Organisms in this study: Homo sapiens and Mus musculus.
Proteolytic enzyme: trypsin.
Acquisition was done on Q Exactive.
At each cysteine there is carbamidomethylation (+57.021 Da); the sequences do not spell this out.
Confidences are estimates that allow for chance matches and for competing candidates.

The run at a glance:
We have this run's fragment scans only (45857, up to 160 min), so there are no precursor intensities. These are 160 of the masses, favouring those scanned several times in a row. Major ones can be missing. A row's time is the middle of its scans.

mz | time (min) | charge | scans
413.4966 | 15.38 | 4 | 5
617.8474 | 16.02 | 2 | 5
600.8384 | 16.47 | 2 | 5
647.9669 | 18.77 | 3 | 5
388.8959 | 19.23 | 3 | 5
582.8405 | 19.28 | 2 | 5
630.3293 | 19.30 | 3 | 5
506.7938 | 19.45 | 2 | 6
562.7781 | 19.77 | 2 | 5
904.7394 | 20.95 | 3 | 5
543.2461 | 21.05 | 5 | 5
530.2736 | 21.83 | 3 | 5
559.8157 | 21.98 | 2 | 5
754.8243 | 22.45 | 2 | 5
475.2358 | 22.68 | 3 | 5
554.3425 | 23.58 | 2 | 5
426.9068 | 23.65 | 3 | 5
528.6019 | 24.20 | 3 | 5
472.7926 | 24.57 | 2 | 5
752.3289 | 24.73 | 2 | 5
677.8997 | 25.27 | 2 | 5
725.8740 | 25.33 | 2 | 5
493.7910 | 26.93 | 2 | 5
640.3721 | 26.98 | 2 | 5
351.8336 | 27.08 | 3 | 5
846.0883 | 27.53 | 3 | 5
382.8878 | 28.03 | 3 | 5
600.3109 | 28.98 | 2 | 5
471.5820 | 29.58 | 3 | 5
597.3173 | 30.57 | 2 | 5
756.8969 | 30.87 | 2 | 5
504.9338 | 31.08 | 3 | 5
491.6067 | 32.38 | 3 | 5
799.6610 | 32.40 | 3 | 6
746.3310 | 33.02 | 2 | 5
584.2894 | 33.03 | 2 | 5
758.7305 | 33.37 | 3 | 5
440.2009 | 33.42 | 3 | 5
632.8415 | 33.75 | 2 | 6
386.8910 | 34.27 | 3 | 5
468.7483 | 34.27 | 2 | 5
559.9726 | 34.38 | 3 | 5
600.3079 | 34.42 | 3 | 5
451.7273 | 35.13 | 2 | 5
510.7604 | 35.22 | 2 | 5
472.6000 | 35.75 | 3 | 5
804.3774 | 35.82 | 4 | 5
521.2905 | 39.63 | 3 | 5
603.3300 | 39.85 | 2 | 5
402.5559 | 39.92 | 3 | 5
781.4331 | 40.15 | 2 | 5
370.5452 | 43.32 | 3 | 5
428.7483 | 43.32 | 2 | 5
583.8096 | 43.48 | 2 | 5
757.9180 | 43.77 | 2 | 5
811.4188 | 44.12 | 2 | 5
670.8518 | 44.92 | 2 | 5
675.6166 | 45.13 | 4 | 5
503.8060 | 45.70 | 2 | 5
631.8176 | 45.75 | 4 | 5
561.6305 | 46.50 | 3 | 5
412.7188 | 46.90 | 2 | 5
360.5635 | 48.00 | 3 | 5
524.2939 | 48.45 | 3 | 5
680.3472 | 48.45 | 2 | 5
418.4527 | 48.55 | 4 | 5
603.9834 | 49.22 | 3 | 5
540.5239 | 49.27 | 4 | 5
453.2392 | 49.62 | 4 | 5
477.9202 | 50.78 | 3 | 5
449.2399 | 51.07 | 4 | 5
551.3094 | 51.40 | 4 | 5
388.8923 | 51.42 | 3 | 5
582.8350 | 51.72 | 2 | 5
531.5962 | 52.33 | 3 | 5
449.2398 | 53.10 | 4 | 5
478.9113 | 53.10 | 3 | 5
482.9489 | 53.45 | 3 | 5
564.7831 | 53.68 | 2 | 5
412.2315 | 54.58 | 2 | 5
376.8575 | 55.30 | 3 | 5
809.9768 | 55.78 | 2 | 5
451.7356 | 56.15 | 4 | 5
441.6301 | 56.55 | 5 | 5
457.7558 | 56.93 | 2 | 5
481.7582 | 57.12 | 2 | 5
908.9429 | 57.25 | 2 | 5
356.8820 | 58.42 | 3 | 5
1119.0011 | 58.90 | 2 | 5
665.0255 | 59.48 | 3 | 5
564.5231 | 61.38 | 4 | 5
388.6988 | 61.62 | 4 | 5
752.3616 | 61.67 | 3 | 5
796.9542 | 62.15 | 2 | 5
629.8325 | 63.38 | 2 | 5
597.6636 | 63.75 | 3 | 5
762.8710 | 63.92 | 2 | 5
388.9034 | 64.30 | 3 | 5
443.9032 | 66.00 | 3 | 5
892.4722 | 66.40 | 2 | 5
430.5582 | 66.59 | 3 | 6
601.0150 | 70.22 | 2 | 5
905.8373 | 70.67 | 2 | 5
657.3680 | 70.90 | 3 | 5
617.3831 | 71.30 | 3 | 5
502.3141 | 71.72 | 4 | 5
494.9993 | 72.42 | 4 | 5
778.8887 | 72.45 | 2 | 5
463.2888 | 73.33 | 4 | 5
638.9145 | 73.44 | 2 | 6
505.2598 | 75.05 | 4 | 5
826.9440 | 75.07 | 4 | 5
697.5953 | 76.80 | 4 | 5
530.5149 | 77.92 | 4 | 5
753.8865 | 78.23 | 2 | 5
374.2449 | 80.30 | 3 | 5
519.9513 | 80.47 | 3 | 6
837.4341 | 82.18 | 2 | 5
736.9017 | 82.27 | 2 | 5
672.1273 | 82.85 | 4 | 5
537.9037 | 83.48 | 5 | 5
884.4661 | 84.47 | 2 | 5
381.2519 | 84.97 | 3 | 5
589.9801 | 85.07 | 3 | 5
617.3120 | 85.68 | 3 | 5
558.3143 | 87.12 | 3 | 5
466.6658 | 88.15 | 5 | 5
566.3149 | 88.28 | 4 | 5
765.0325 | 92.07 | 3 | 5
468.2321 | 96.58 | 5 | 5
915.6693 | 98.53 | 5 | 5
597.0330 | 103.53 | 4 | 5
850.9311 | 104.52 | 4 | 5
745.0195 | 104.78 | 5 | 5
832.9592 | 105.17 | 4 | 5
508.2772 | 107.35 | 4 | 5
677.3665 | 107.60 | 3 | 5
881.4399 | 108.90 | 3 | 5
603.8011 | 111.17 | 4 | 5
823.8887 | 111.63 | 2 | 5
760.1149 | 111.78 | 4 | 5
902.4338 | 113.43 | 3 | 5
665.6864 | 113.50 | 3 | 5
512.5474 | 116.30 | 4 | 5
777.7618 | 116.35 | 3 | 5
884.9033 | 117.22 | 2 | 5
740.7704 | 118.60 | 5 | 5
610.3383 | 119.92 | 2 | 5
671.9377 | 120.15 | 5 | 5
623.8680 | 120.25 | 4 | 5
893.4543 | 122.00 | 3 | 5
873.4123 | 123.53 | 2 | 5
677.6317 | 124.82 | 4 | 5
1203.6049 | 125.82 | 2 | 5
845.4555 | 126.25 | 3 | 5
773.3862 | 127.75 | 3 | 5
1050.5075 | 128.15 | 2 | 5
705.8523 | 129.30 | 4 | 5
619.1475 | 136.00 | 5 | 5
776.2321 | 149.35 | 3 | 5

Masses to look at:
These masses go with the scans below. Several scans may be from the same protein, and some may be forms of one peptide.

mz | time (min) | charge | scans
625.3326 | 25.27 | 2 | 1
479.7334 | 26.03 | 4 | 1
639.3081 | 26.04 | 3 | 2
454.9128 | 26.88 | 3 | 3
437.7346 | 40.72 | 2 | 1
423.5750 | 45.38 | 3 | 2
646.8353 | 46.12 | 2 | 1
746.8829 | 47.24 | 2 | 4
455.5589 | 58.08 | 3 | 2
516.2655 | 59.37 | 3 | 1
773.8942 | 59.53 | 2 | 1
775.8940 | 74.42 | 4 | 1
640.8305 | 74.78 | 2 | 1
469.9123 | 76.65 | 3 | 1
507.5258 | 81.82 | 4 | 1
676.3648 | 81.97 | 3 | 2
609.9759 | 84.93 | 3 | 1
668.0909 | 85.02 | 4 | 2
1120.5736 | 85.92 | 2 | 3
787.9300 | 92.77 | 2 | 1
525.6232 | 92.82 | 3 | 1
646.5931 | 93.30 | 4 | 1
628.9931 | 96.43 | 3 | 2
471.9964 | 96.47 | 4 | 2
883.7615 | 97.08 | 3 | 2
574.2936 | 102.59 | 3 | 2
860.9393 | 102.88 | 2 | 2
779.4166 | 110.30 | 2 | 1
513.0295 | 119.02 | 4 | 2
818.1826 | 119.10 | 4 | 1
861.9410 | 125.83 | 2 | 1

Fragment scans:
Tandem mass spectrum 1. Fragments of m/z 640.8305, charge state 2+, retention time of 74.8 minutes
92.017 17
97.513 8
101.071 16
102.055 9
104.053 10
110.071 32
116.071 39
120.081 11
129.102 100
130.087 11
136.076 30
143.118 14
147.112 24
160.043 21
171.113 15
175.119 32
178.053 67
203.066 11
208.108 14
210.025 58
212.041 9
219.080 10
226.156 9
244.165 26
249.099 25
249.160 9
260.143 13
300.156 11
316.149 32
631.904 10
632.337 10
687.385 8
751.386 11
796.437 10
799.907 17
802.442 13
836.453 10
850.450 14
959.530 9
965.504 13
Top hit: SDLYAVEMKKP
ID confidence: almost certain, 99%
Lower-ranked matches: n/a
From: Omega-amidase NIT2 (NIT2, Q9NQR4)
Assignments:
102.055	imm. E
104.053	imm. M
116.071	y(1)
136.076	imm. Y
203.066	b(2)
226.156	y(2)-H2O
244.165	y(2)
300.156	AVE internal
316.149	b(3)
632.337	y(5)
802.442	y(7)
965.504	y(8)

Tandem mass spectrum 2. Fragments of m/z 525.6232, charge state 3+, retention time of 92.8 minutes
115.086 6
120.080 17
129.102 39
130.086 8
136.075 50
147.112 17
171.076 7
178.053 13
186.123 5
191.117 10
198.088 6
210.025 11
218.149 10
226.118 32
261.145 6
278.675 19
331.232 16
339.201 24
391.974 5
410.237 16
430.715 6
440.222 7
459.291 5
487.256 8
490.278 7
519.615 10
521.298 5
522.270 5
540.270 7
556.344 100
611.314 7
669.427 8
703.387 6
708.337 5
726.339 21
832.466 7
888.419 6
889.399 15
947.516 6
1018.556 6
Top hit: QSGGKVADYIPQLAK
ID confidence: almost certain, 99%
Lower-ranked matches: n/a
From: Glutaminase kidney isoform, mitochondrial (GLS, O94925)
Assignments:
129.102	y(1)-H2O
130.086	y(1)-NH3
136.075	imm. Y
147.112	y(1)
186.123	GK internal
198.088	b(2)-H2O
218.149	y(2)
226.118	PQ internal
278.675	y(5) 2+
331.232	y(3)
339.201	IPQ internal
410.237	PQLA internal
440.222	b(5)-H2O
459.291	y(4)
519.615	precursor-H2O 3+
540.270	b(6)-NH3
556.344	y(5)
611.314	b(7)-NH3
669.427	y(6)
726.339	b(8)-NH3
888.419	b(9)-H2O
889.399	b(9)-NH3
947.516	y(8)
1018.556	y(9)

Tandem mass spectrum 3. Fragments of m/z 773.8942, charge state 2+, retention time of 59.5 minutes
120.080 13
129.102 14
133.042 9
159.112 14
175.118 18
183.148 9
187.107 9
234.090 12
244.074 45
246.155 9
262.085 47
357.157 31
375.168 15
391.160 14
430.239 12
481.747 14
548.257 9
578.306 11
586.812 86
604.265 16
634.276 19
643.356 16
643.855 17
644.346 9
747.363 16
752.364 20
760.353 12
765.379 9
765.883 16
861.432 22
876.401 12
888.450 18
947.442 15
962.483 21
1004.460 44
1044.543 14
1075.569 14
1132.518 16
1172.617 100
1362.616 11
Top hit: CTLPLTGKQCVNR
ID confidence: almost certain, 99%
Lower-ranked matches: n/a
From: Succinyl-CoA:3-ketoacid coenzyme A transferase 1, mitochondrial (OXCT1, P55809)
Assignments:
133.042	a(1)
175.118	y(1)
234.090	a(2)
244.074	b(2)-H2O
262.085	b(2)
357.157	b(3)-H2O
375.168	b(3)
481.747	y(8) 2+
548.257	y(4)
578.306	y(10)-NH3 2+
586.812	y(10) 2+
643.356	y(11) 2+
643.855	y(11) 2+ 13C
765.379	precursor-NH3 2+
765.883	precursor-NH3 2+ 13C
861.432	y(7)
962.483	y(8)
1075.569	y(9)
1172.617	y(10)

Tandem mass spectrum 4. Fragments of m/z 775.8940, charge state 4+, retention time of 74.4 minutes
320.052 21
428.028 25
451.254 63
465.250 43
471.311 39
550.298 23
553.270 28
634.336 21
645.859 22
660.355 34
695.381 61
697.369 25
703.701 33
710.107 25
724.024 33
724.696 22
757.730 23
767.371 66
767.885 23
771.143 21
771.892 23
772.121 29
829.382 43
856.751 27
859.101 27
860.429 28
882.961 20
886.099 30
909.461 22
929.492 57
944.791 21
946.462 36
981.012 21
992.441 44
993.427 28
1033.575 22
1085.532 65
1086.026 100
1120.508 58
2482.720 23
Top hit: LRPEAQPHPSAGPKPAESKQYFEQYSR picked at isotope +2
ID confidence: highly likely, 90%
Lower-ranked matches: n/a
From: Tight junction protein 1 (TJP1, Q07157)
Assignments:
465.250	b(8) 2+
550.298	b(5)-NH3
553.270	y(4)
660.355	b(19) 3+
695.381	b(6)
724.024	y(19) 3+
771.143	precursor-NH3 4+
829.382	y(6)
929.492	b(8)
946.462	b(25) 3+
981.012	b(19)-H2O 2+
992.441	y(7)
1085.532	y(19) 2+
1086.026	y(19) 2+ 13C
1120.508	y(8)

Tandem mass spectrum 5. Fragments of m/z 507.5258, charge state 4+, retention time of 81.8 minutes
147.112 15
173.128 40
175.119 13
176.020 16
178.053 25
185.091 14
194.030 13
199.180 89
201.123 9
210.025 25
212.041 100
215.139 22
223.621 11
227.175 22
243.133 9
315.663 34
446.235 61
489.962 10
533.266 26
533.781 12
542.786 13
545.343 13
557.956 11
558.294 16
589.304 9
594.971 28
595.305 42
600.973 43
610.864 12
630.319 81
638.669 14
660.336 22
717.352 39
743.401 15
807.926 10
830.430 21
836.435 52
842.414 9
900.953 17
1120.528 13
Top hit: LLEGEEERLKLSPSPSSR
ID confidence: almost certain, 99%
Lower-ranked matches: n/a
From: Lamin-B1 (LMNB1, P20700) (or a close relative)
Assignments:
173.128	LS-CO internal
175.119	y(1)
185.091	SP internal
199.180	a(2)
201.123	LS internal
215.139	LE-CO internal
223.621	y(4) 2+
227.175	b(2)
243.133	LE internal
315.663	y(6) 2+
446.235	y(4)
533.266	y(5)
557.956	y(15) 3+
558.294	y(15) 3+ 13C
600.973	y(16) 3+
630.319	y(6)
638.669	y(17) 3+
717.352	y(7)
743.401	y(13) 2+
807.926	y(14) 2+
830.430	y(8)
836.435	y(15) 2+
900.953	y(16) 2+

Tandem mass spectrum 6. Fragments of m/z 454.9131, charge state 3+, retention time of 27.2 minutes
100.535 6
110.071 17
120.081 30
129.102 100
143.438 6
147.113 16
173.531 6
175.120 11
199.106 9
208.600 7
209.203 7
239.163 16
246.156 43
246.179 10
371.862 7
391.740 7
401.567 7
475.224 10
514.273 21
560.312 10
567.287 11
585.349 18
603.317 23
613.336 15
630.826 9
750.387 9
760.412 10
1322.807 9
Top hit: TRQQVFKNDAR
ID confidence: almost certain, 99%
Lower-ranked matches: n/a
From: Complex III assembly factor LYRM7 (LYRM7, Q5U5X0)
Assignments:
120.081	imm. F
175.120	y(1)
246.156	y(2)
475.224	y(4)
514.273	b(4)
585.349	a(5)
603.317	y(5)
613.336	b(5)
750.387	y(6)
760.412	b(6)

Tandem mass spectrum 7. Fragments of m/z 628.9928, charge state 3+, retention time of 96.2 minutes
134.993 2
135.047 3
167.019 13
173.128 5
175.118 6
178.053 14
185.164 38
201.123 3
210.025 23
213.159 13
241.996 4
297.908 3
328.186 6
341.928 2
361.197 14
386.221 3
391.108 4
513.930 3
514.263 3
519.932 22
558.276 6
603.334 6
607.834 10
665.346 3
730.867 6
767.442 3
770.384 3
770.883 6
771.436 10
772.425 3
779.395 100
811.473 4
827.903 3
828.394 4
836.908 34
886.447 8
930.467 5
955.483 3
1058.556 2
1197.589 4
Top hit: LVDPMDRKPTEIEWR
ID confidence: almost certain, 99%
Lower-ranked matches: n/a
From: Large ribosomal subunit protein uL24m (MRPL24, Q96A35)
Assignments:
175.118	y(1)
185.164	a(2)
213.159	b(2)
328.186	b(3)
361.197	y(2)
519.932	y(12) 3+
558.276	y(13) 3+
607.834	y(9) 2+
665.346	y(10) 2+
730.867	y(11) 2+
770.384	y(12)-H2O 2+
770.883	y(12)-NH3 2+
779.395	y(12) 2+
827.903	y(13)-H2O 2+
828.394	y(13)-NH3 2+
836.908	y(13) 2+
886.447	y(14) 2+
930.467	y(7)
1058.556	y(8)

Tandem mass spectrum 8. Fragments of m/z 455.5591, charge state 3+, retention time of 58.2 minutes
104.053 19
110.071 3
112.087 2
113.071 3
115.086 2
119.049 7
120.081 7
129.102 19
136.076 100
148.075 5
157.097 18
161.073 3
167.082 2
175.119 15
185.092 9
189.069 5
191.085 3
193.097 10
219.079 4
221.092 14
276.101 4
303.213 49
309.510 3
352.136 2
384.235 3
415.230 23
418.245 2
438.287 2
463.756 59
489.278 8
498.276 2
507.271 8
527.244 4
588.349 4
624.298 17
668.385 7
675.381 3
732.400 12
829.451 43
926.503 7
Top hit: YGMSPPGSVADKR
ID confidence: almost certain, 99%
Lower-ranked matches: n/a
From: Large ribosomal subunit protein uL24m (MRPL24, Q96A35)
Assignments:
104.053	imm. M
112.087	imm. R-NH3
136.076	imm. Y
157.097	SP-CO internal
161.073	GM-CO internal
167.082	SP-H2O internal
175.119	y(1)
185.092	SP internal
189.069	GM internal
191.085	MS-CO internal
193.097	a(2)
219.079	MS internal
221.092	b(2)
276.101	GMS internal
303.213	y(2)
352.136	b(3)
415.230	y(8) 2+
418.245	y(3)
463.756	y(9) 2+
489.278	y(4)
507.271	y(10) 2+
527.244	PGSVAD internal
588.349	y(5)
675.381	y(6)
732.400	y(7)
829.451	y(8)
926.503	y(9)

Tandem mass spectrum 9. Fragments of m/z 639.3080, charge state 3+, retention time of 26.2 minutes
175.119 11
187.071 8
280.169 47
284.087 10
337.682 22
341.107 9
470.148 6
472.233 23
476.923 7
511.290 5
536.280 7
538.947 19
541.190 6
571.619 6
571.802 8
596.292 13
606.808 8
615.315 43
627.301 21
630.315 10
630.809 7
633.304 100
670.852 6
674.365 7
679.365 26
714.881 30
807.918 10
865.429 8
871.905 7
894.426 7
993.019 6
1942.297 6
Top hit: EGDGEAKSAKPGDDVRER
ID confidence: almost certain, 99%
Lower-ranked matches: n/a
From: Succinyl-CoA:3-ketoacid coenzyme A transferase 1, mitochondrial (OXCT1, P55809)
Assignments:
175.119	y(1)
187.071	b(2)
280.169	y(4) 2+
284.087	b(3)-H2O
337.682	y(5) 2+
341.107	b(4)-H2O
470.148	b(5)-H2O
472.233	y(8) 2+
536.280	y(9) 2+
538.947	y(15) 3+
541.190	b(6)-H2O
571.802	y(10) 2+
596.292	y(17) 3+
606.808	y(11)-NH3 2+
615.315	y(11) 2+
633.304	precursor-H2O 3+
670.852	y(12)-NH3 2+
679.365	y(12) 2+
714.881	y(13) 2+
807.918	y(15) 2+
865.429	y(16) 2+

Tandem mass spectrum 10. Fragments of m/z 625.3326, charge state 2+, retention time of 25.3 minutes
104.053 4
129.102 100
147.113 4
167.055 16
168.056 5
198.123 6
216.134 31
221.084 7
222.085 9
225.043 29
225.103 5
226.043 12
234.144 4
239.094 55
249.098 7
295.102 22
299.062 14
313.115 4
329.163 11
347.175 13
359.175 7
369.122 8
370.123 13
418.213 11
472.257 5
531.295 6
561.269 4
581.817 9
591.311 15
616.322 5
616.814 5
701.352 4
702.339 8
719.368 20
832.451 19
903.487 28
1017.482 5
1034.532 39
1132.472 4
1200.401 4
Top hit: SKMAIQTQQSK
ID confidence: almost certain, 99%
Lower-ranked matches: n/a
From: Mitochondrial import receptor subunit TOM40 homolog (TOMM40, O96008)
Assignments:
104.053	imm. M
129.102	y(1)-H2O
147.113	y(1)
198.123	b(2)-H2O
216.134	b(2)
234.144	y(2)
329.163	b(3)-H2O
347.175	b(3)
418.213	b(4)
472.257	y(4)-H2O
531.295	b(5)
581.817	y(10) 2+
591.311	y(5)
616.322	precursor-H2O 2+
616.814	precursor-NH3 2+
701.352	y(6)-H2O
702.339	y(6)-NH3
719.368	y(6)
832.451	y(7)
903.487	y(8)
1034.532	y(9)

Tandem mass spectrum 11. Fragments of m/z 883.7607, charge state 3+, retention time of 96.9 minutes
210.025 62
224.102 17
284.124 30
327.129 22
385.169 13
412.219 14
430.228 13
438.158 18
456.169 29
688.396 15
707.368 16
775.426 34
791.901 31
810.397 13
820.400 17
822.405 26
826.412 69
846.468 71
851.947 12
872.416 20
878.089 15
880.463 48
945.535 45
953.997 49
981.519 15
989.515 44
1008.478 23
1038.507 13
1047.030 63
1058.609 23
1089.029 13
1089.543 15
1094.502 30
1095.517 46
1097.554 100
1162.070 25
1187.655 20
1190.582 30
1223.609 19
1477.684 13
Top hit: DGPGETDAFGNSEGKELVASGENKIK
ID confidence: almost certain, 99%
Lower-ranked matches: n/a
From: Glutaminase kidney isoform, mitochondrial (GLS, O94925)
Assignments:
284.124	PGE internal
327.129	b(4)
385.169	PGET internal
438.158	b(5)-H2O
456.169	b(5)
688.396	y(6)
775.426	y(7)
826.412	y(24) 3+
846.468	y(8)
851.947	y(16) 2+
878.089	precursor-NH3 3+
880.463	y(17) 2+
945.535	y(9)
953.997	y(18) 2+
989.515	y(19) 2+
1038.507	y(20)-NH3 2+
1047.030	y(20) 2+
1058.609	y(10)
1089.029	y(21)-NH3 2+
1097.554	y(21) 2+
1162.070	y(22) 2+
1187.655	y(11)
1190.582	y(23) 2+

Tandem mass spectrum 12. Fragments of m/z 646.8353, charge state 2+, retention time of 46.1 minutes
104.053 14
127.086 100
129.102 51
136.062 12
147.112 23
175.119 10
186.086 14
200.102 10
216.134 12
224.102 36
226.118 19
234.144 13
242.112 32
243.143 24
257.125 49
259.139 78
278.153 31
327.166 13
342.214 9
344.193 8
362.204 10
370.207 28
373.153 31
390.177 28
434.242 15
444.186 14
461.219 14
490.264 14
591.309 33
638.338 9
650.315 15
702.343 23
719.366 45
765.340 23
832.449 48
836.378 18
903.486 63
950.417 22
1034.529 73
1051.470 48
Relative to scan 10, the neutral mass is about 43.01 Da heavier. Shared peaks include that scan's y(1), y(2), y(5), y(6), y(7), y(8) and y(9). Moved by the same mass: that scan's b(2) to 259.139, b(3) to 390.177, b(4) to 461.219.
Top hit: [Carbamyl]-SKMAIQTQQSK
ID confidence: more likely than not, 70%
Lower-ranked matches: SK[Carbamyl]MAIQTQQSK - less likely, 15%
These differ only in where the modification sits.
From: Mitochondrial import receptor subunit TOM40 homolog (TOMM40, O96008)
Assignments for the leading candidate:
104.053	imm. M
129.102	y(1)-H2O
147.112	y(1)
216.134	y(2)-H2O
234.144	y(2)
242.112	b(2)-NH3
257.125	QQ internal
259.139	b(2)
344.193	y(3)-H2O
362.204	y(3)
373.153	b(3)-NH3
390.177	b(3)
444.186	b(4)-NH3
461.219	b(4)
490.264	y(4)
591.309	y(5)
702.343	y(6)-NH3
719.366	y(6)
832.449	y(7)
903.486	y(8)
1034.529	y(9)

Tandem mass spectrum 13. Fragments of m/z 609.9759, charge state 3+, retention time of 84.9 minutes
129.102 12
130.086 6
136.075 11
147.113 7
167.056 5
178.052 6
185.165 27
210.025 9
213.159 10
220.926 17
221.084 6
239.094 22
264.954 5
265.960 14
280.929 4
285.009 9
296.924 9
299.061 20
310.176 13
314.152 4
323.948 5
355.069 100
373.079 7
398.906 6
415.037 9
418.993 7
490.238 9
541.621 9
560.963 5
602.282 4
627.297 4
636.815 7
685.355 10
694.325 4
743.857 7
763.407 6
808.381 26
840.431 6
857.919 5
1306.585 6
Top hit: LVEVDSGRQIEYEYK
ID confidence: almost certain, 99%
Lower-ranked matches: n/a
From: Lamin-B1 (LMNB1, P20700)
Assignments:
129.102	y(1)-H2O
130.086	y(1)-NH3
136.075	imm. Y
147.113	y(1)
185.165	a(2)
213.159	b(2)
310.176	y(2)
602.282	y(4)
636.815	y(10) 2+
694.325	y(11) 2+
743.857	y(12) 2+
808.381	y(13) 2+
857.919	y(14) 2+

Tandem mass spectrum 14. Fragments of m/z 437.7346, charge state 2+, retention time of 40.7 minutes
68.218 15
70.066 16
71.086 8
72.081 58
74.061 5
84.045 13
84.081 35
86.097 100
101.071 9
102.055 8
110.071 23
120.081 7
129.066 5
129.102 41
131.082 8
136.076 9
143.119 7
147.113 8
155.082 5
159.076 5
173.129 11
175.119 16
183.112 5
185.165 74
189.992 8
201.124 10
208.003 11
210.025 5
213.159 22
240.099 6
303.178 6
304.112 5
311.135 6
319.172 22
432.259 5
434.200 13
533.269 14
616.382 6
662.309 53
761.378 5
Top hit: LVEVDSGR
ID confidence: almost certain, 99%
Lower-ranked matches: n/a
From: Lamin-B1 (LMNB1, P20700)
Assignments:
72.081	imm. V
84.045	imm. E-H2O
86.097	imm. L/I
102.055	imm. E
175.119	y(1)
185.165	a(2)
213.159	b(2)
319.172	y(3)
434.200	y(4)
533.269	y(5)
662.309	y(6)
761.378	y(7)

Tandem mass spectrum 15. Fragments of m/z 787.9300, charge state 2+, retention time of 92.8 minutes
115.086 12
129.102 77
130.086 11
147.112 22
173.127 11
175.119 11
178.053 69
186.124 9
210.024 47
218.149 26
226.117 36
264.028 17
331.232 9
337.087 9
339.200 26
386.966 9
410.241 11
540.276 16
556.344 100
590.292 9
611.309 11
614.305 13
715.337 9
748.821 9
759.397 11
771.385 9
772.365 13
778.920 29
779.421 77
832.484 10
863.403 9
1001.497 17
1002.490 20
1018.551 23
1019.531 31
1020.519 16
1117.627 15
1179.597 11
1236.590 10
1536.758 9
The same neutral mass as scan 2, in a different charge state and at about the same time. Recurring here: that scan's y(1), y(2), y(3), y(5) and y(9).
Top hit: QSGGKVADYIPQLAK
ID confidence: almost certain, 99%
Lower-ranked matches: n/a
From: Glutaminase kidney isoform, mitochondrial (GLS, O94925)
Assignments:
129.102	y(1)-H2O
130.086	y(1)-NH3
147.112	y(1)
186.124	GK internal
218.149	y(2)
226.117	PQ internal
331.232	y(3)
339.200	IPQ internal
410.241	PQLA internal
540.276	b(6)-NH3
556.344	y(5)
611.309	b(7)-NH3
614.305	b(12)-NH3 2+
778.920	precursor-H2O 2+
779.421	precursor-NH3 2+
832.484	y(7)
1001.497	b(10)-H2O
1002.490	b(10)-NH3
1018.551	y(9)
1019.531	b(10)
1117.627	y(10)

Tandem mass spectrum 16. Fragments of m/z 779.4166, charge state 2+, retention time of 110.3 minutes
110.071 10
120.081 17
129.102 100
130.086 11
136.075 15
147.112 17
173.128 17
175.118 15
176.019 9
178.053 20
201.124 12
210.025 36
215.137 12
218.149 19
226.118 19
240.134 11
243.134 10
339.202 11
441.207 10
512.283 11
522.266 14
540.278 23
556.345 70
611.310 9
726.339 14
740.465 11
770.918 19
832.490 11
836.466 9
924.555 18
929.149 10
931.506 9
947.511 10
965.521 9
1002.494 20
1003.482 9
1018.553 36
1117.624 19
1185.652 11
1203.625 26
Compared with scan 15, the neutral mass is about 17.03 Da lighter. Recurring here: scan 15's y(1), y(2), y(5), y(7), y(9) and y(10). Shifted by that mass: scan 15's b(10) to 1002.494.
Top hit: [Gln->pyro-Glu]-QSGGKVADYIPQLAK
ID confidence: almost certain, 99%
Lower-ranked matches: n/a
From: Glutaminase kidney isoform, mitochondrial (GLS, O94925)
Assignments:
129.102	y(1)-H2O
130.086	y(1)-NH3
136.075	imm. Y
147.112	y(1)
201.124	y(2)-NH3
218.149	y(2)
226.118	PQ internal
339.202	IPQ internal
441.207	b(5)
512.283	a(6)
522.266	b(6)-H2O
540.278	b(6)
556.345	y(5)
611.310	b(7)
726.339	b(8)
832.490	y(7)
947.511	y(8)
1002.494	b(10)
1018.553	y(9)
1117.624	y(10)

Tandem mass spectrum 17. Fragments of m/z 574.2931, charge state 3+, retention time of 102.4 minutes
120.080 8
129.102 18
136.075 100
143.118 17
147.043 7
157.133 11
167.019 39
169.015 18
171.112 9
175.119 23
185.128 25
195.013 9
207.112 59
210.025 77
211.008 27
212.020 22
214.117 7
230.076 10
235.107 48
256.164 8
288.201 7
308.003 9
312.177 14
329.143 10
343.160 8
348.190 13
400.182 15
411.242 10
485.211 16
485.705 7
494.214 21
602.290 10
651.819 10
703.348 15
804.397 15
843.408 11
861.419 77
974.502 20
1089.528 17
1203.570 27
Top hit: YAIAVNDLGTEYVHR
ID confidence: almost certain, 99%
Lower-ranked matches: n/a
From: Glutaminase kidney isoform, mitochondrial (GLS, O94925)
Assignments:
136.075	imm. Y
143.118	AV-CO internal
157.133	AI-CO internal
171.112	AV internal
175.119	y(1)
185.128	AI internal
207.112	a(2)
214.117	VN internal
230.076	ND internal
235.107	b(2)
256.164	AIA internal
312.177	y(2)
329.143	VND internal
343.160	NDL internal
348.190	b(3)
400.182	AVND internal
411.242	y(3)
602.290	y(10) 2+
651.819	y(11) 2+
703.348	y(5)
804.397	y(6)
861.419	y(7)
974.502	y(8)
1089.528	y(9)
1203.570	y(10)

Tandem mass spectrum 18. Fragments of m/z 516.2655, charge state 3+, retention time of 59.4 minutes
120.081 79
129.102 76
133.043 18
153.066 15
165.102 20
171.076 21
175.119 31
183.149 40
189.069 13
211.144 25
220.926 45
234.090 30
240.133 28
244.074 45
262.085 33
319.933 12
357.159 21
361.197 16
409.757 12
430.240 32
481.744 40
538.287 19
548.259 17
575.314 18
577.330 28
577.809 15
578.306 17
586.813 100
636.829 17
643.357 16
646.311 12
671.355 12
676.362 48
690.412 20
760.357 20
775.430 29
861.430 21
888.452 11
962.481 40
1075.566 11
The same neutral mass as scan 3, at another charge and at about the same time. The peaks in common include scan 3's y(1), y(4), y(7), y(8), y(8) 2+, y(9), y(10) 2+ and y(11) 2+.
Top hit: CTLPLTGKQCVNR
ID confidence: almost certain, 99%
Lower-ranked matches: n/a
From: Succinyl-CoA:3-ketoacid coenzyme A transferase 1, mitochondrial (OXCT1, P55809)
Assignments:
133.043	a(1)
175.119	y(1)
183.149	LP-CO internal
211.144	LP internal
234.090	a(2)
244.074	b(2)-H2O
262.085	b(2)
357.159	b(3)-H2O
481.744	y(8) 2+
538.287	y(9) 2+
548.259	y(4)
577.809	y(10)-H2O 2+
578.306	y(10)-H2O 2+ 13C
586.813	y(10) 2+
643.357	y(11) 2+
861.430	y(7)
962.481	y(8)
1075.566	y(9)

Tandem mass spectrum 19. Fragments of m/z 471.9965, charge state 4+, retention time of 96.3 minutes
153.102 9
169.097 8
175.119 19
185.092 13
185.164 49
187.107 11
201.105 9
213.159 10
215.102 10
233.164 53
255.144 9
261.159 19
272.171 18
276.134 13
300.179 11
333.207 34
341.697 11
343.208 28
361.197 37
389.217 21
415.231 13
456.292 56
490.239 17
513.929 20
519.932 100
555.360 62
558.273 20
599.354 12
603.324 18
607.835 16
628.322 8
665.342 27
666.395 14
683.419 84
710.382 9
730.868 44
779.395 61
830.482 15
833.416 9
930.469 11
The same neutral mass as scan 7, at another charge and at about the same time. Shared peaks include scan 7's y(2), y(7), y(9) 2+, y(10) 2+, y(11) 2+, y(12) 2+, y(12) 3+ and y(13) 3+.
Top hit: LVDPMDRKPTEIEWR
ID confidence: almost certain, 99%
Lower-ranked matches: n/a
From: Large ribosomal subunit protein uL24m (MRPL24, Q96A35)
Assignments:
175.119	y(1)
185.164	a(2)
187.107	VD-CO internal
213.159	b(2)
215.102	VD internal
361.197	y(2)
490.239	y(3)
519.932	y(12) 3+
558.273	y(13) 3+
603.324	y(4)
607.835	y(9) 2+
628.322	PMDRK internal
665.342	y(10) 2+
730.868	y(11) 2+
779.395	y(12) 2+
833.416	y(6)
930.469	y(7)
Probably co-isolated: LFQVLAPR (2+), giving b(2) 261.159, y(2) 272.171, y(3) 343.208, b(3) 389.217, y(4) 456.292, y(5) 555.360, y(6) 683.419, y(7) 830.482

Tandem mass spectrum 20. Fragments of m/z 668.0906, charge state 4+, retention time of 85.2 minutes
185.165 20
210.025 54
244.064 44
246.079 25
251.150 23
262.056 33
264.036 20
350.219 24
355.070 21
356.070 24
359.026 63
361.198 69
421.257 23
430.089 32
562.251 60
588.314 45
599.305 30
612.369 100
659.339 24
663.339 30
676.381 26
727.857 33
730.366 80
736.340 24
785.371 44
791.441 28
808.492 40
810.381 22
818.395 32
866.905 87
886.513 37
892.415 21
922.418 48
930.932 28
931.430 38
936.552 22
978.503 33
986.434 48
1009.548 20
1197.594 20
Top hit: AVLHPTGPLYCPEEKEMKPACIK picked at isotope +1
ID confidence: highly likely, 90%
Lower-ranked matches: n/a
From: Mitochondrial Rho GTPase 1 (RHOT1, Q8IXI2)
Assignments:
421.257	b(4)
588.314	y(5)
663.339	precursor-H2O 4+
676.381	b(7)
730.366	y(12) 2+
810.381	y(13) 2+
886.513	b(9)

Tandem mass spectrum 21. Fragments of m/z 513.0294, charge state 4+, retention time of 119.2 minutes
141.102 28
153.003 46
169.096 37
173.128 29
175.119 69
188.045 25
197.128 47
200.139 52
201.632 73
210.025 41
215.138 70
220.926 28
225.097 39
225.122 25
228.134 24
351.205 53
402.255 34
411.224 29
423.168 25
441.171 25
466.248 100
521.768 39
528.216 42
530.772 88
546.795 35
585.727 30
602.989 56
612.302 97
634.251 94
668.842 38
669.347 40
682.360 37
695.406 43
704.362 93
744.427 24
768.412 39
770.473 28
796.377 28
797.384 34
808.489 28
Top hit: ELTGLKALYETELADARR
ID confidence: almost certain, 99%
Lower-ranked matches: n/a
From: Lamin-B1 (LMNB1, P20700)
Assignments:
175.119	y(1)
200.139	KA internal
201.632	y(3) 2+
215.138	a(2)
225.122	b(2)-H2O
351.205	y(6) 2+
402.255	y(3)
466.248	y(8) 2+
521.768	y(9)-H2O 2+
530.772	y(9) 2+
602.989	y(16) 3+
612.302	y(10) 2+
668.842	y(11) 2+
669.347	y(11) 2+ 13C
695.406	b(7)-H2O
704.362	y(12) 2+
768.412	y(13) 2+
808.489	b(8)-H2O

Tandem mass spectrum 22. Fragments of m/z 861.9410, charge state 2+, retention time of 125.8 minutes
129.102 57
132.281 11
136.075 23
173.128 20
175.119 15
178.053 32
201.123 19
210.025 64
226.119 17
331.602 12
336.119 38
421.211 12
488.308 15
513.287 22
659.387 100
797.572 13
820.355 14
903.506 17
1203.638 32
Top hit: YGDLANWMIPGKMVK
ID confidence: highly likely, 90%
Lower-ranked matches: n/a
From: Succinyl-CoA:3-ketoacid coenzyme A transferase 1, mitochondrial (OXCT1, P55809)
Assignments:
129.102	y(1)-H2O
136.075	imm. Y
336.119	b(3)
659.387	y(6)
820.355	b(7)
903.506	y(8)
1203.638	y(10)

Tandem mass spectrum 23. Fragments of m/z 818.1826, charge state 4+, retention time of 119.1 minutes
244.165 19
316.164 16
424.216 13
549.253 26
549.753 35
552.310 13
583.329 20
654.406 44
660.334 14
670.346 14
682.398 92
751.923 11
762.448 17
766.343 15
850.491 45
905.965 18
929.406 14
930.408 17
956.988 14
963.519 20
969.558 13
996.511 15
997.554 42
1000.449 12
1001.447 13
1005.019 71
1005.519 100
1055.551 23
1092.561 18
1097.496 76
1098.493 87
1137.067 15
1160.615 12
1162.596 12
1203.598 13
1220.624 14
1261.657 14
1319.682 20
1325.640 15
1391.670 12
Top hit: IRAGGAGVPAFYTPTGYGTLVQEGGSPIKYNK
ID confidence: highly likely, 90%
Lower-ranked matches: n/a
From: Succinyl-CoA:3-ketoacid coenzyme A transferase 1, mitochondrial (OXCT1, P55809)
Assignments:
316.164	PAF internal
424.216	y(3)
552.310	y(4)
583.329	b(7)
654.406	a(8)
670.346	y(19) 3+
682.398	b(8)
762.448	y(6)
850.491	b(10)
905.965	y(17) 2+
963.519	y(9)
969.558	a(11)
996.511	y(19)-NH3 2+
997.554	b(11)
1005.019	y(19) 2+
1005.519	y(19) 2+ 13C
1055.551	y(20) 2+
1092.561	y(10)
1137.067	y(21) 2+
1160.615	b(12)
1203.598	y(11)-NH3
1220.624	y(11)
1261.657	b(13)
1319.682	y(12)
Probably co-isolated: MKETAENYLGHTAKNAVITVPAYFNDSQR (4+), giving y(6) 766.343, y(7) 929.406, y(8) 1000.449, y(9) 1097.496

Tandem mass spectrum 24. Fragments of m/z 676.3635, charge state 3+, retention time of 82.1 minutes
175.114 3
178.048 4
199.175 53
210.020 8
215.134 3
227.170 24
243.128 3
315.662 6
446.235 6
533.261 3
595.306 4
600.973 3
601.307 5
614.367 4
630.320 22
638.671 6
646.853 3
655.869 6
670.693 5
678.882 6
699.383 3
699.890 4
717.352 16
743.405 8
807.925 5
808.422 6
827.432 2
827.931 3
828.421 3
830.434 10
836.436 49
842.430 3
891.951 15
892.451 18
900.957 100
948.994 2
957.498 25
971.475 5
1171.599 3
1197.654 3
Same neutral mass as scan 5, in a different charge state and at about the same time. The peaks in common include scan 5's y(7), y(8), y(13) 2+, y(14) 2+, y(15) 2+, y(16) 2+, y(16) 3+ and y(17) 3+.
Top hit: LLEGEEERLKLSPSPSSR
ID confidence: almost certain, 99%
Lower-ranked matches: n/a
From: Lamin-B1 (LMNB1, P20700) (or a close relative)
Assignments:
315.662	y(6) 2+
446.235	y(4)
600.973	y(16) 3+
601.307	y(16) 3+ 13C
614.367	y(11) 2+
630.320	y(6)
638.671	y(17) 3+
655.869	b(11) 2+
670.693	precursor-NH3 3+
678.882	y(12) 2+
699.383	b(12) 2+
699.890	b(12) 2+ 13C
717.352	y(7)
743.405	y(13) 2+
807.925	y(14) 2+
808.422	y(14) 2+ 13C
827.432	y(15)-H2O 2+
827.931	y(15)-H2O 2+ 13C
830.434	y(8)
836.436	y(15) 2+
891.951	y(16)-H2O 2+
892.451	y(16)-NH3 2+
900.957	y(16) 2+
948.994	y(17)-NH3 2+
957.498	y(17) 2+
1197.654	b(10)

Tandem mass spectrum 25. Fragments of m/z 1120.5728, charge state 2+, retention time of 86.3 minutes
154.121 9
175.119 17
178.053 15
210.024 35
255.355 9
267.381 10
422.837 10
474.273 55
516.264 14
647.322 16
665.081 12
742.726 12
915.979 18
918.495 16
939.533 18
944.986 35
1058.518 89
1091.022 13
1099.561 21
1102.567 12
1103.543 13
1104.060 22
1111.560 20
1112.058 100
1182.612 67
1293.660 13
Top hit: unknown

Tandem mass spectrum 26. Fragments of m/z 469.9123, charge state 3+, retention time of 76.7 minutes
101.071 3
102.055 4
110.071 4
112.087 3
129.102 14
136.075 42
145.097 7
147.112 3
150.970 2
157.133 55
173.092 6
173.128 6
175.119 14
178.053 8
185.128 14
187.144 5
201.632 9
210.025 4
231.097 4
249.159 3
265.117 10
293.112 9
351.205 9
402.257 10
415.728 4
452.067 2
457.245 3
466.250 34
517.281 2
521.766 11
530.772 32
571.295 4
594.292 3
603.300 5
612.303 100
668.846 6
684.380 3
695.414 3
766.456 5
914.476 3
Against scan 21, the neutral mass is about 641.37 Da lighter. The peaks in common include that scan's y(1), y(3), y(3) 2+, y(6) 2+, y(8) 2+, y(9) 2+, y(10) 2+ and y(11) 2+.
Top hit: ALYETELADARR
ID confidence: almost certain, 99%
Lower-ranked matches: n/a
From: Lamin-B1 (LMNB1, P20700)
Assignments:
102.055	imm. E
112.087	imm. R-NH3
136.075	imm. Y
157.133	a(2)
175.119	y(1)
185.128	b(2)
201.632	y(3) 2+
231.097	ET internal
265.117	YE-CO internal
293.112	YE internal
351.205	y(6) 2+
402.257	y(3)
415.728	y(7) 2+
457.245	y(8)-H2O 2+
466.250	y(8) 2+
517.281	y(4)
521.766	y(9)-H2O 2+
530.772	y(9) 2+
571.295	y(5)-NH3
603.300	y(10)-H2O 2+
612.303	y(10) 2+
668.846	y(11) 2+
684.380	y(6)-NH3
914.476	y(8)-NH3

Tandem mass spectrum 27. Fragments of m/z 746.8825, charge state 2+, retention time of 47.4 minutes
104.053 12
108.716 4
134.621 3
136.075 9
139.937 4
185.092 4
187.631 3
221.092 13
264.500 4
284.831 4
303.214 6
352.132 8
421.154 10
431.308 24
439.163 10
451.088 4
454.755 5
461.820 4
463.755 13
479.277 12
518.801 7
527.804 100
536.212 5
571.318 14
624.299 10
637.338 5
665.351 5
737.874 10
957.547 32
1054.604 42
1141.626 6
Relative to scan 8, this peptide measures about 128.09 Da heavier. Recurring here: that scan's b(2) and b(3). Shifted by that mass, divided by the ion's charge: scan 8's y(1) to 303.214 (y(2) here), y(2) to 431.308 (y(3) here), y(8) to 957.547 (y(9) here), y(8) 2+ to 479.277 (y(9) 2+ here), y(9) to 1054.604 (y(10) here).
Top hit: YGMSPPGSVADKRK
ID confidence: almost certain, 99%
Lower-ranked matches: n/a
From: Large ribosomal subunit protein uL24m (MRPL24, Q96A35)
Assignments:
104.053	imm. M
136.075	imm. Y
185.092	SP internal
221.092	b(2)
303.214	y(2)
352.132	b(3)
421.154	b(4)-H2O
431.308	y(3)
439.163	b(4)
479.277	y(9) 2+
518.801	y(10)-H2O 2+
527.804	y(10) 2+
536.212	b(5)
571.318	y(11) 2+
665.351	y(13) 2+
737.874	precursor-H2O 2+
957.547	y(9)
1054.604	y(10)
1141.626	y(11)

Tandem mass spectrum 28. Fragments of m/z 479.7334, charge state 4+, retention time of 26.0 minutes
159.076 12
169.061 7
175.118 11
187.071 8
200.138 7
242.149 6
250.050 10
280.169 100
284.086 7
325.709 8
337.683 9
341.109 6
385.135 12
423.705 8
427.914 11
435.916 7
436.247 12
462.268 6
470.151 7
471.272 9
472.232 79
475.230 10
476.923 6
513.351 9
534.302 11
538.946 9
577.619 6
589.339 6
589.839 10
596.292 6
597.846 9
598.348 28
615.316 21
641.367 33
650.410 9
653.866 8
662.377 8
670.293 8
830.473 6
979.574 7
The same neutral mass as scan 9, at another charge and at about the same time. The peaks in common include that scan's b(2), y(1), y(4) 2+, y(5) 2+, y(8) 2+, y(11) 2+, y(15) 3+ and y(17) 3+.
Top hit: EGDGEAKSAKPGDDVRER
ID confidence: almost certain, 99%
Lower-ranked matches: n/a
From: Succinyl-CoA:3-ketoacid coenzyme A transferase 1, mitochondrial (OXCT1, P55809)
Assignments:
159.076	a(2)
169.061	b(2)-H2O
175.118	y(1)
187.071	b(2)
200.138	AK internal
280.169	y(4) 2+
284.086	b(3)-H2O
337.683	y(5) 2+
341.109	b(4)-H2O
385.135	PGDD internal
423.705	y(7) 2+
470.151	b(5)-H2O
472.232	y(8) 2+
475.230	precursor-H2O 4+
476.923	y(13) 3+
538.946	y(15) 3+
596.292	y(17) 3+
615.316	y(11) 2+
670.293	b(14)-H2O 2+

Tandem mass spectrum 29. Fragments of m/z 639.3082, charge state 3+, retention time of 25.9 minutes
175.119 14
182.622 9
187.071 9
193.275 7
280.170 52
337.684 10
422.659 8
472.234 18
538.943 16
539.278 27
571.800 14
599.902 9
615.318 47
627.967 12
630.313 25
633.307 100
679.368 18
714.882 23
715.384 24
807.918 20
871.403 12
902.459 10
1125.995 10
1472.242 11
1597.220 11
The same precursor as scan 9 and at about the same time. Recurring here: that scan's y(5) 2+, y(8) 2+, y(10) 2+, y(11) 2+, y(12) 2+, y(13) 2+, y(15) 2+ and y(15) 3+.
Top hit: EGDGEAKSAKPGDDVRER
ID confidence: almost certain, 99%
Lower-ranked matches: n/a
From: Succinyl-CoA:3-ketoacid coenzyme A transferase 1, mitochondrial (OXCT1, P55809)
Assignments:
175.119	y(1)
187.071	b(2)
280.170	y(4) 2+
337.684	y(5) 2+
472.234	y(8) 2+
538.943	y(15) 3+
539.278	y(15) 3+ 13C
571.800	y(10) 2+
615.318	y(11) 2+
633.307	precursor-H2O 3+
679.368	y(12) 2+
714.882	y(13) 2+
715.384	y(13) 2+ 13C
807.918	y(15) 2+
871.403	b(17) 2+

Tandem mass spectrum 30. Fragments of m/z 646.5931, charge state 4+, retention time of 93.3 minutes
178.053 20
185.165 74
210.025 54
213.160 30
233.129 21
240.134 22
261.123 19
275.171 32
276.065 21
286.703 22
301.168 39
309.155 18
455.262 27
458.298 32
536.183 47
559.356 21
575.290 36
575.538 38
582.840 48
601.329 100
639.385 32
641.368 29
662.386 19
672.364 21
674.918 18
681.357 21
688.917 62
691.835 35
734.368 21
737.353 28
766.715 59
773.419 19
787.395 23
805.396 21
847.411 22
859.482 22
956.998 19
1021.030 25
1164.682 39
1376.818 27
Top hit: LVPRKDLLVENVPYCDAPTQKQ
ID confidence: highly likely, 90%
Lower-ranked matches: n/a
From: Complex III assembly factor LYRM7 (LYRM7, Q5U5X0)
Assignments:
185.165	a(2)
213.160	b(2)
275.171	y(2)
301.168	y(5) 2+
455.262	PTQK internal
536.183	PYCD internal
601.329	y(5)
639.385	b(11) 2+
672.364	y(6)
688.917	b(12) 2+
787.395	y(7)
1376.818	b(12)

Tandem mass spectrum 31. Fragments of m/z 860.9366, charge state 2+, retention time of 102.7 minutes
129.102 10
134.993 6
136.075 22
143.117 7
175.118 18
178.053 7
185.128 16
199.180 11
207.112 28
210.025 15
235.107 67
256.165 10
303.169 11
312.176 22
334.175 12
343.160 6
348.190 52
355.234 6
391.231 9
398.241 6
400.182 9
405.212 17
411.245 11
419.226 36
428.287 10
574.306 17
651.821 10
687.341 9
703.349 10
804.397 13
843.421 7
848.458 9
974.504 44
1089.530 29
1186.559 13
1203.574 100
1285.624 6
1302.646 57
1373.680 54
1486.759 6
The same neutral mass as scan 17, at another charge and at about the same time. Shared peaks include that scan's y(2), y(3), y(5), y(6), y(8), y(9), y(10) and y(11) 2+.
Top hit: YAIAVNDLGTEYVHR
ID confidence: almost certain, 99%
Lower-ranked matches: n/a
From: Glutaminase kidney isoform, mitochondrial (GLS, O94925)
Assignments:
136.075	imm. Y
175.118	y(1)
185.128	AI internal
207.112	a(2)
235.107	b(2)
256.165	AIA internal
312.176	y(2)
343.160	NDL internal
348.190	b(3)
355.234	AIAV internal
391.231	a(4)
398.241	IAVN internal
400.182	AVND internal
411.245	y(3)
419.226	b(4)
574.306	y(4)
651.821	y(11) 2+
687.341	y(12) 2+
703.349	y(5)
804.397	y(6)
843.421	b(8)-NH3
974.504	y(8)
1089.530	y(9)
1203.574	y(10)
1285.624	y(11)-NH3
1302.646	y(11)
1373.680	y(12)
1486.759	y(13)

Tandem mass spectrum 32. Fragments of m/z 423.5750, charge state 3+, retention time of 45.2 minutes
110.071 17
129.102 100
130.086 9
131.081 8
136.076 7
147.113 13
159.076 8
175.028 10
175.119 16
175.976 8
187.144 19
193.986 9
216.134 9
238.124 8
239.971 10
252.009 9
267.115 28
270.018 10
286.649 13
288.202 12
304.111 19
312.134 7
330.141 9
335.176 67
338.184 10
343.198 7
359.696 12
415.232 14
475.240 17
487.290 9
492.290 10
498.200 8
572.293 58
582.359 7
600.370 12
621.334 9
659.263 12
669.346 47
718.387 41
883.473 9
Top hit: ASKVTLPPHYR
ID confidence: almost certain, 99%
Lower-ranked matches: n/a
From: Large ribosomal subunit protein uL24m (MRPL24, Q96A35)
Assignments:
110.071	imm. H
131.081	a(2)
136.076	imm. Y
159.076	b(2)
175.119	y(1)
216.134	SK internal
238.124	y(3) 2+
286.649	y(4) 2+
335.176	y(5) 2+
338.184	y(2)
475.240	y(3)
487.290	b(5)
572.293	y(4)
582.359	b(6)-H2O
600.370	b(6)
669.346	y(5)
883.473	y(7)

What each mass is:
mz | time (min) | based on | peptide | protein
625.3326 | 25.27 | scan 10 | SKMAIQTQQSK | TOMM40
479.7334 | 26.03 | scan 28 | EGDGEAKSAKPGDDVRER | OXCT1
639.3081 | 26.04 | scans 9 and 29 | EGDGEAKSAKPGDDVRER | OXCT1
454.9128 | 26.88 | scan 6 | TRQQVFKNDAR | LYRM7
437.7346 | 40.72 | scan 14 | LVEVDSGR | LMNB1
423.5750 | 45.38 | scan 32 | ASKVTLPPHYR | MRPL24
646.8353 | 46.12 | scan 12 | [Carbamyl]-SKMAIQTQQSK (site uncertain) | TOMM40
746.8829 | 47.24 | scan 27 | YGMSPPGSVADKRK | MRPL24
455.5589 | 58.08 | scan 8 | YGMSPPGSVADKR | MRPL24
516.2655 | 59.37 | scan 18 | CTLPLTGKQCVNR | OXCT1
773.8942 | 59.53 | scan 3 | CTLPLTGKQCVNR | OXCT1
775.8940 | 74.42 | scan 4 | LRPEAQPHPSAGPKPAESKQYFEQYSR picked at isotope +2 | TJP1
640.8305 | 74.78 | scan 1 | SDLYAVEMKKP | NIT2
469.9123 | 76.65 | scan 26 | ALYETELADARR | LMNB1
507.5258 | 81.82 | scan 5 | LLEGEEERLKLSPSPSSR | LMNB1 (or a close relative)
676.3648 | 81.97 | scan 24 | LLEGEEERLKLSPSPSSR | LMNB1 (or a close relative)
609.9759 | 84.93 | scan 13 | LVEVDSGRQIEYEYK | LMNB1
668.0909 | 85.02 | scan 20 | AVLHPTGPLYCPEEKEMKPACIK picked at isotope +1 | RHOT1
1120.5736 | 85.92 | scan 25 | unknown | -
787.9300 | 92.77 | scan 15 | QSGGKVADYIPQLAK | GLS
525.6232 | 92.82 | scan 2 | QSGGKVADYIPQLAK | GLS
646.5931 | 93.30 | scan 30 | LVPRKDLLVENVPYCDAPTQKQ | LYRM7
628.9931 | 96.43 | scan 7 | LVDPMDRKPTEIEWR | MRPL24
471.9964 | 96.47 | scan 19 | LVDPMDRKPTEIEWR | MRPL24
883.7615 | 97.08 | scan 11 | DGPGETDAFGNSEGKELVASGENKIK | GLS
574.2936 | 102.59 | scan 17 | YAIAVNDLGTEYVHR | GLS
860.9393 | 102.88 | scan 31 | YAIAVNDLGTEYVHR | GLS
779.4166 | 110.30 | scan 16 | [Gln->pyro-Glu]-QSGGKVADYIPQLAK | GLS
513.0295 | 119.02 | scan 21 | ELTGLKALYETELADARR | LMNB1
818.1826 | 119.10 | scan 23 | IRAGGAGVPAFYTPTGYGTLVQEGGSPIKYNK | OXCT1
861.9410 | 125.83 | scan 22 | YGDLANWMIPGKMVK | OXCT1

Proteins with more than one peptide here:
- Scans 2, 11, 15, 16, 17 and 31: 3 peptides of Glutaminase kidney isoform, mitochondrial (GLS, O94925). These scans cover residues 107-132, 241-255 and 293-307 of its 669 residues.
- Scans 3, 9, 18, 22, 23, 28 and 29: 4 peptides of Succinyl-CoA:3-ketoacid coenzyme A transferase 1, mitochondrial (OXCT1, P55809). These scans cover residues 145-176, 287-304, 407-421 and 456-468 of its 520 residues.
- Scans 5, 13, 14, 21, 24 and 26: 5 peptides of Lamin-B1 (LMNB1, P20700). These scans cover residues 74-91, 227-241 and 380-397 of its 586 residues. 1 of the peptides could also come from a close relative.
- Scans 6 and 30: 2 peptides of Complex III assembly factor LYRM7 (LYRM7, Q5U5X0). These scans cover residues 17-27 and 83-104 of its 104 residues.
- Scans 7, 8, 19, 27 and 32: 4 peptides of Large ribosomal subunit protein uL24m (MRPL24, Q96A35). These scans cover residues 10-34 and 122-136 of its 216 residues.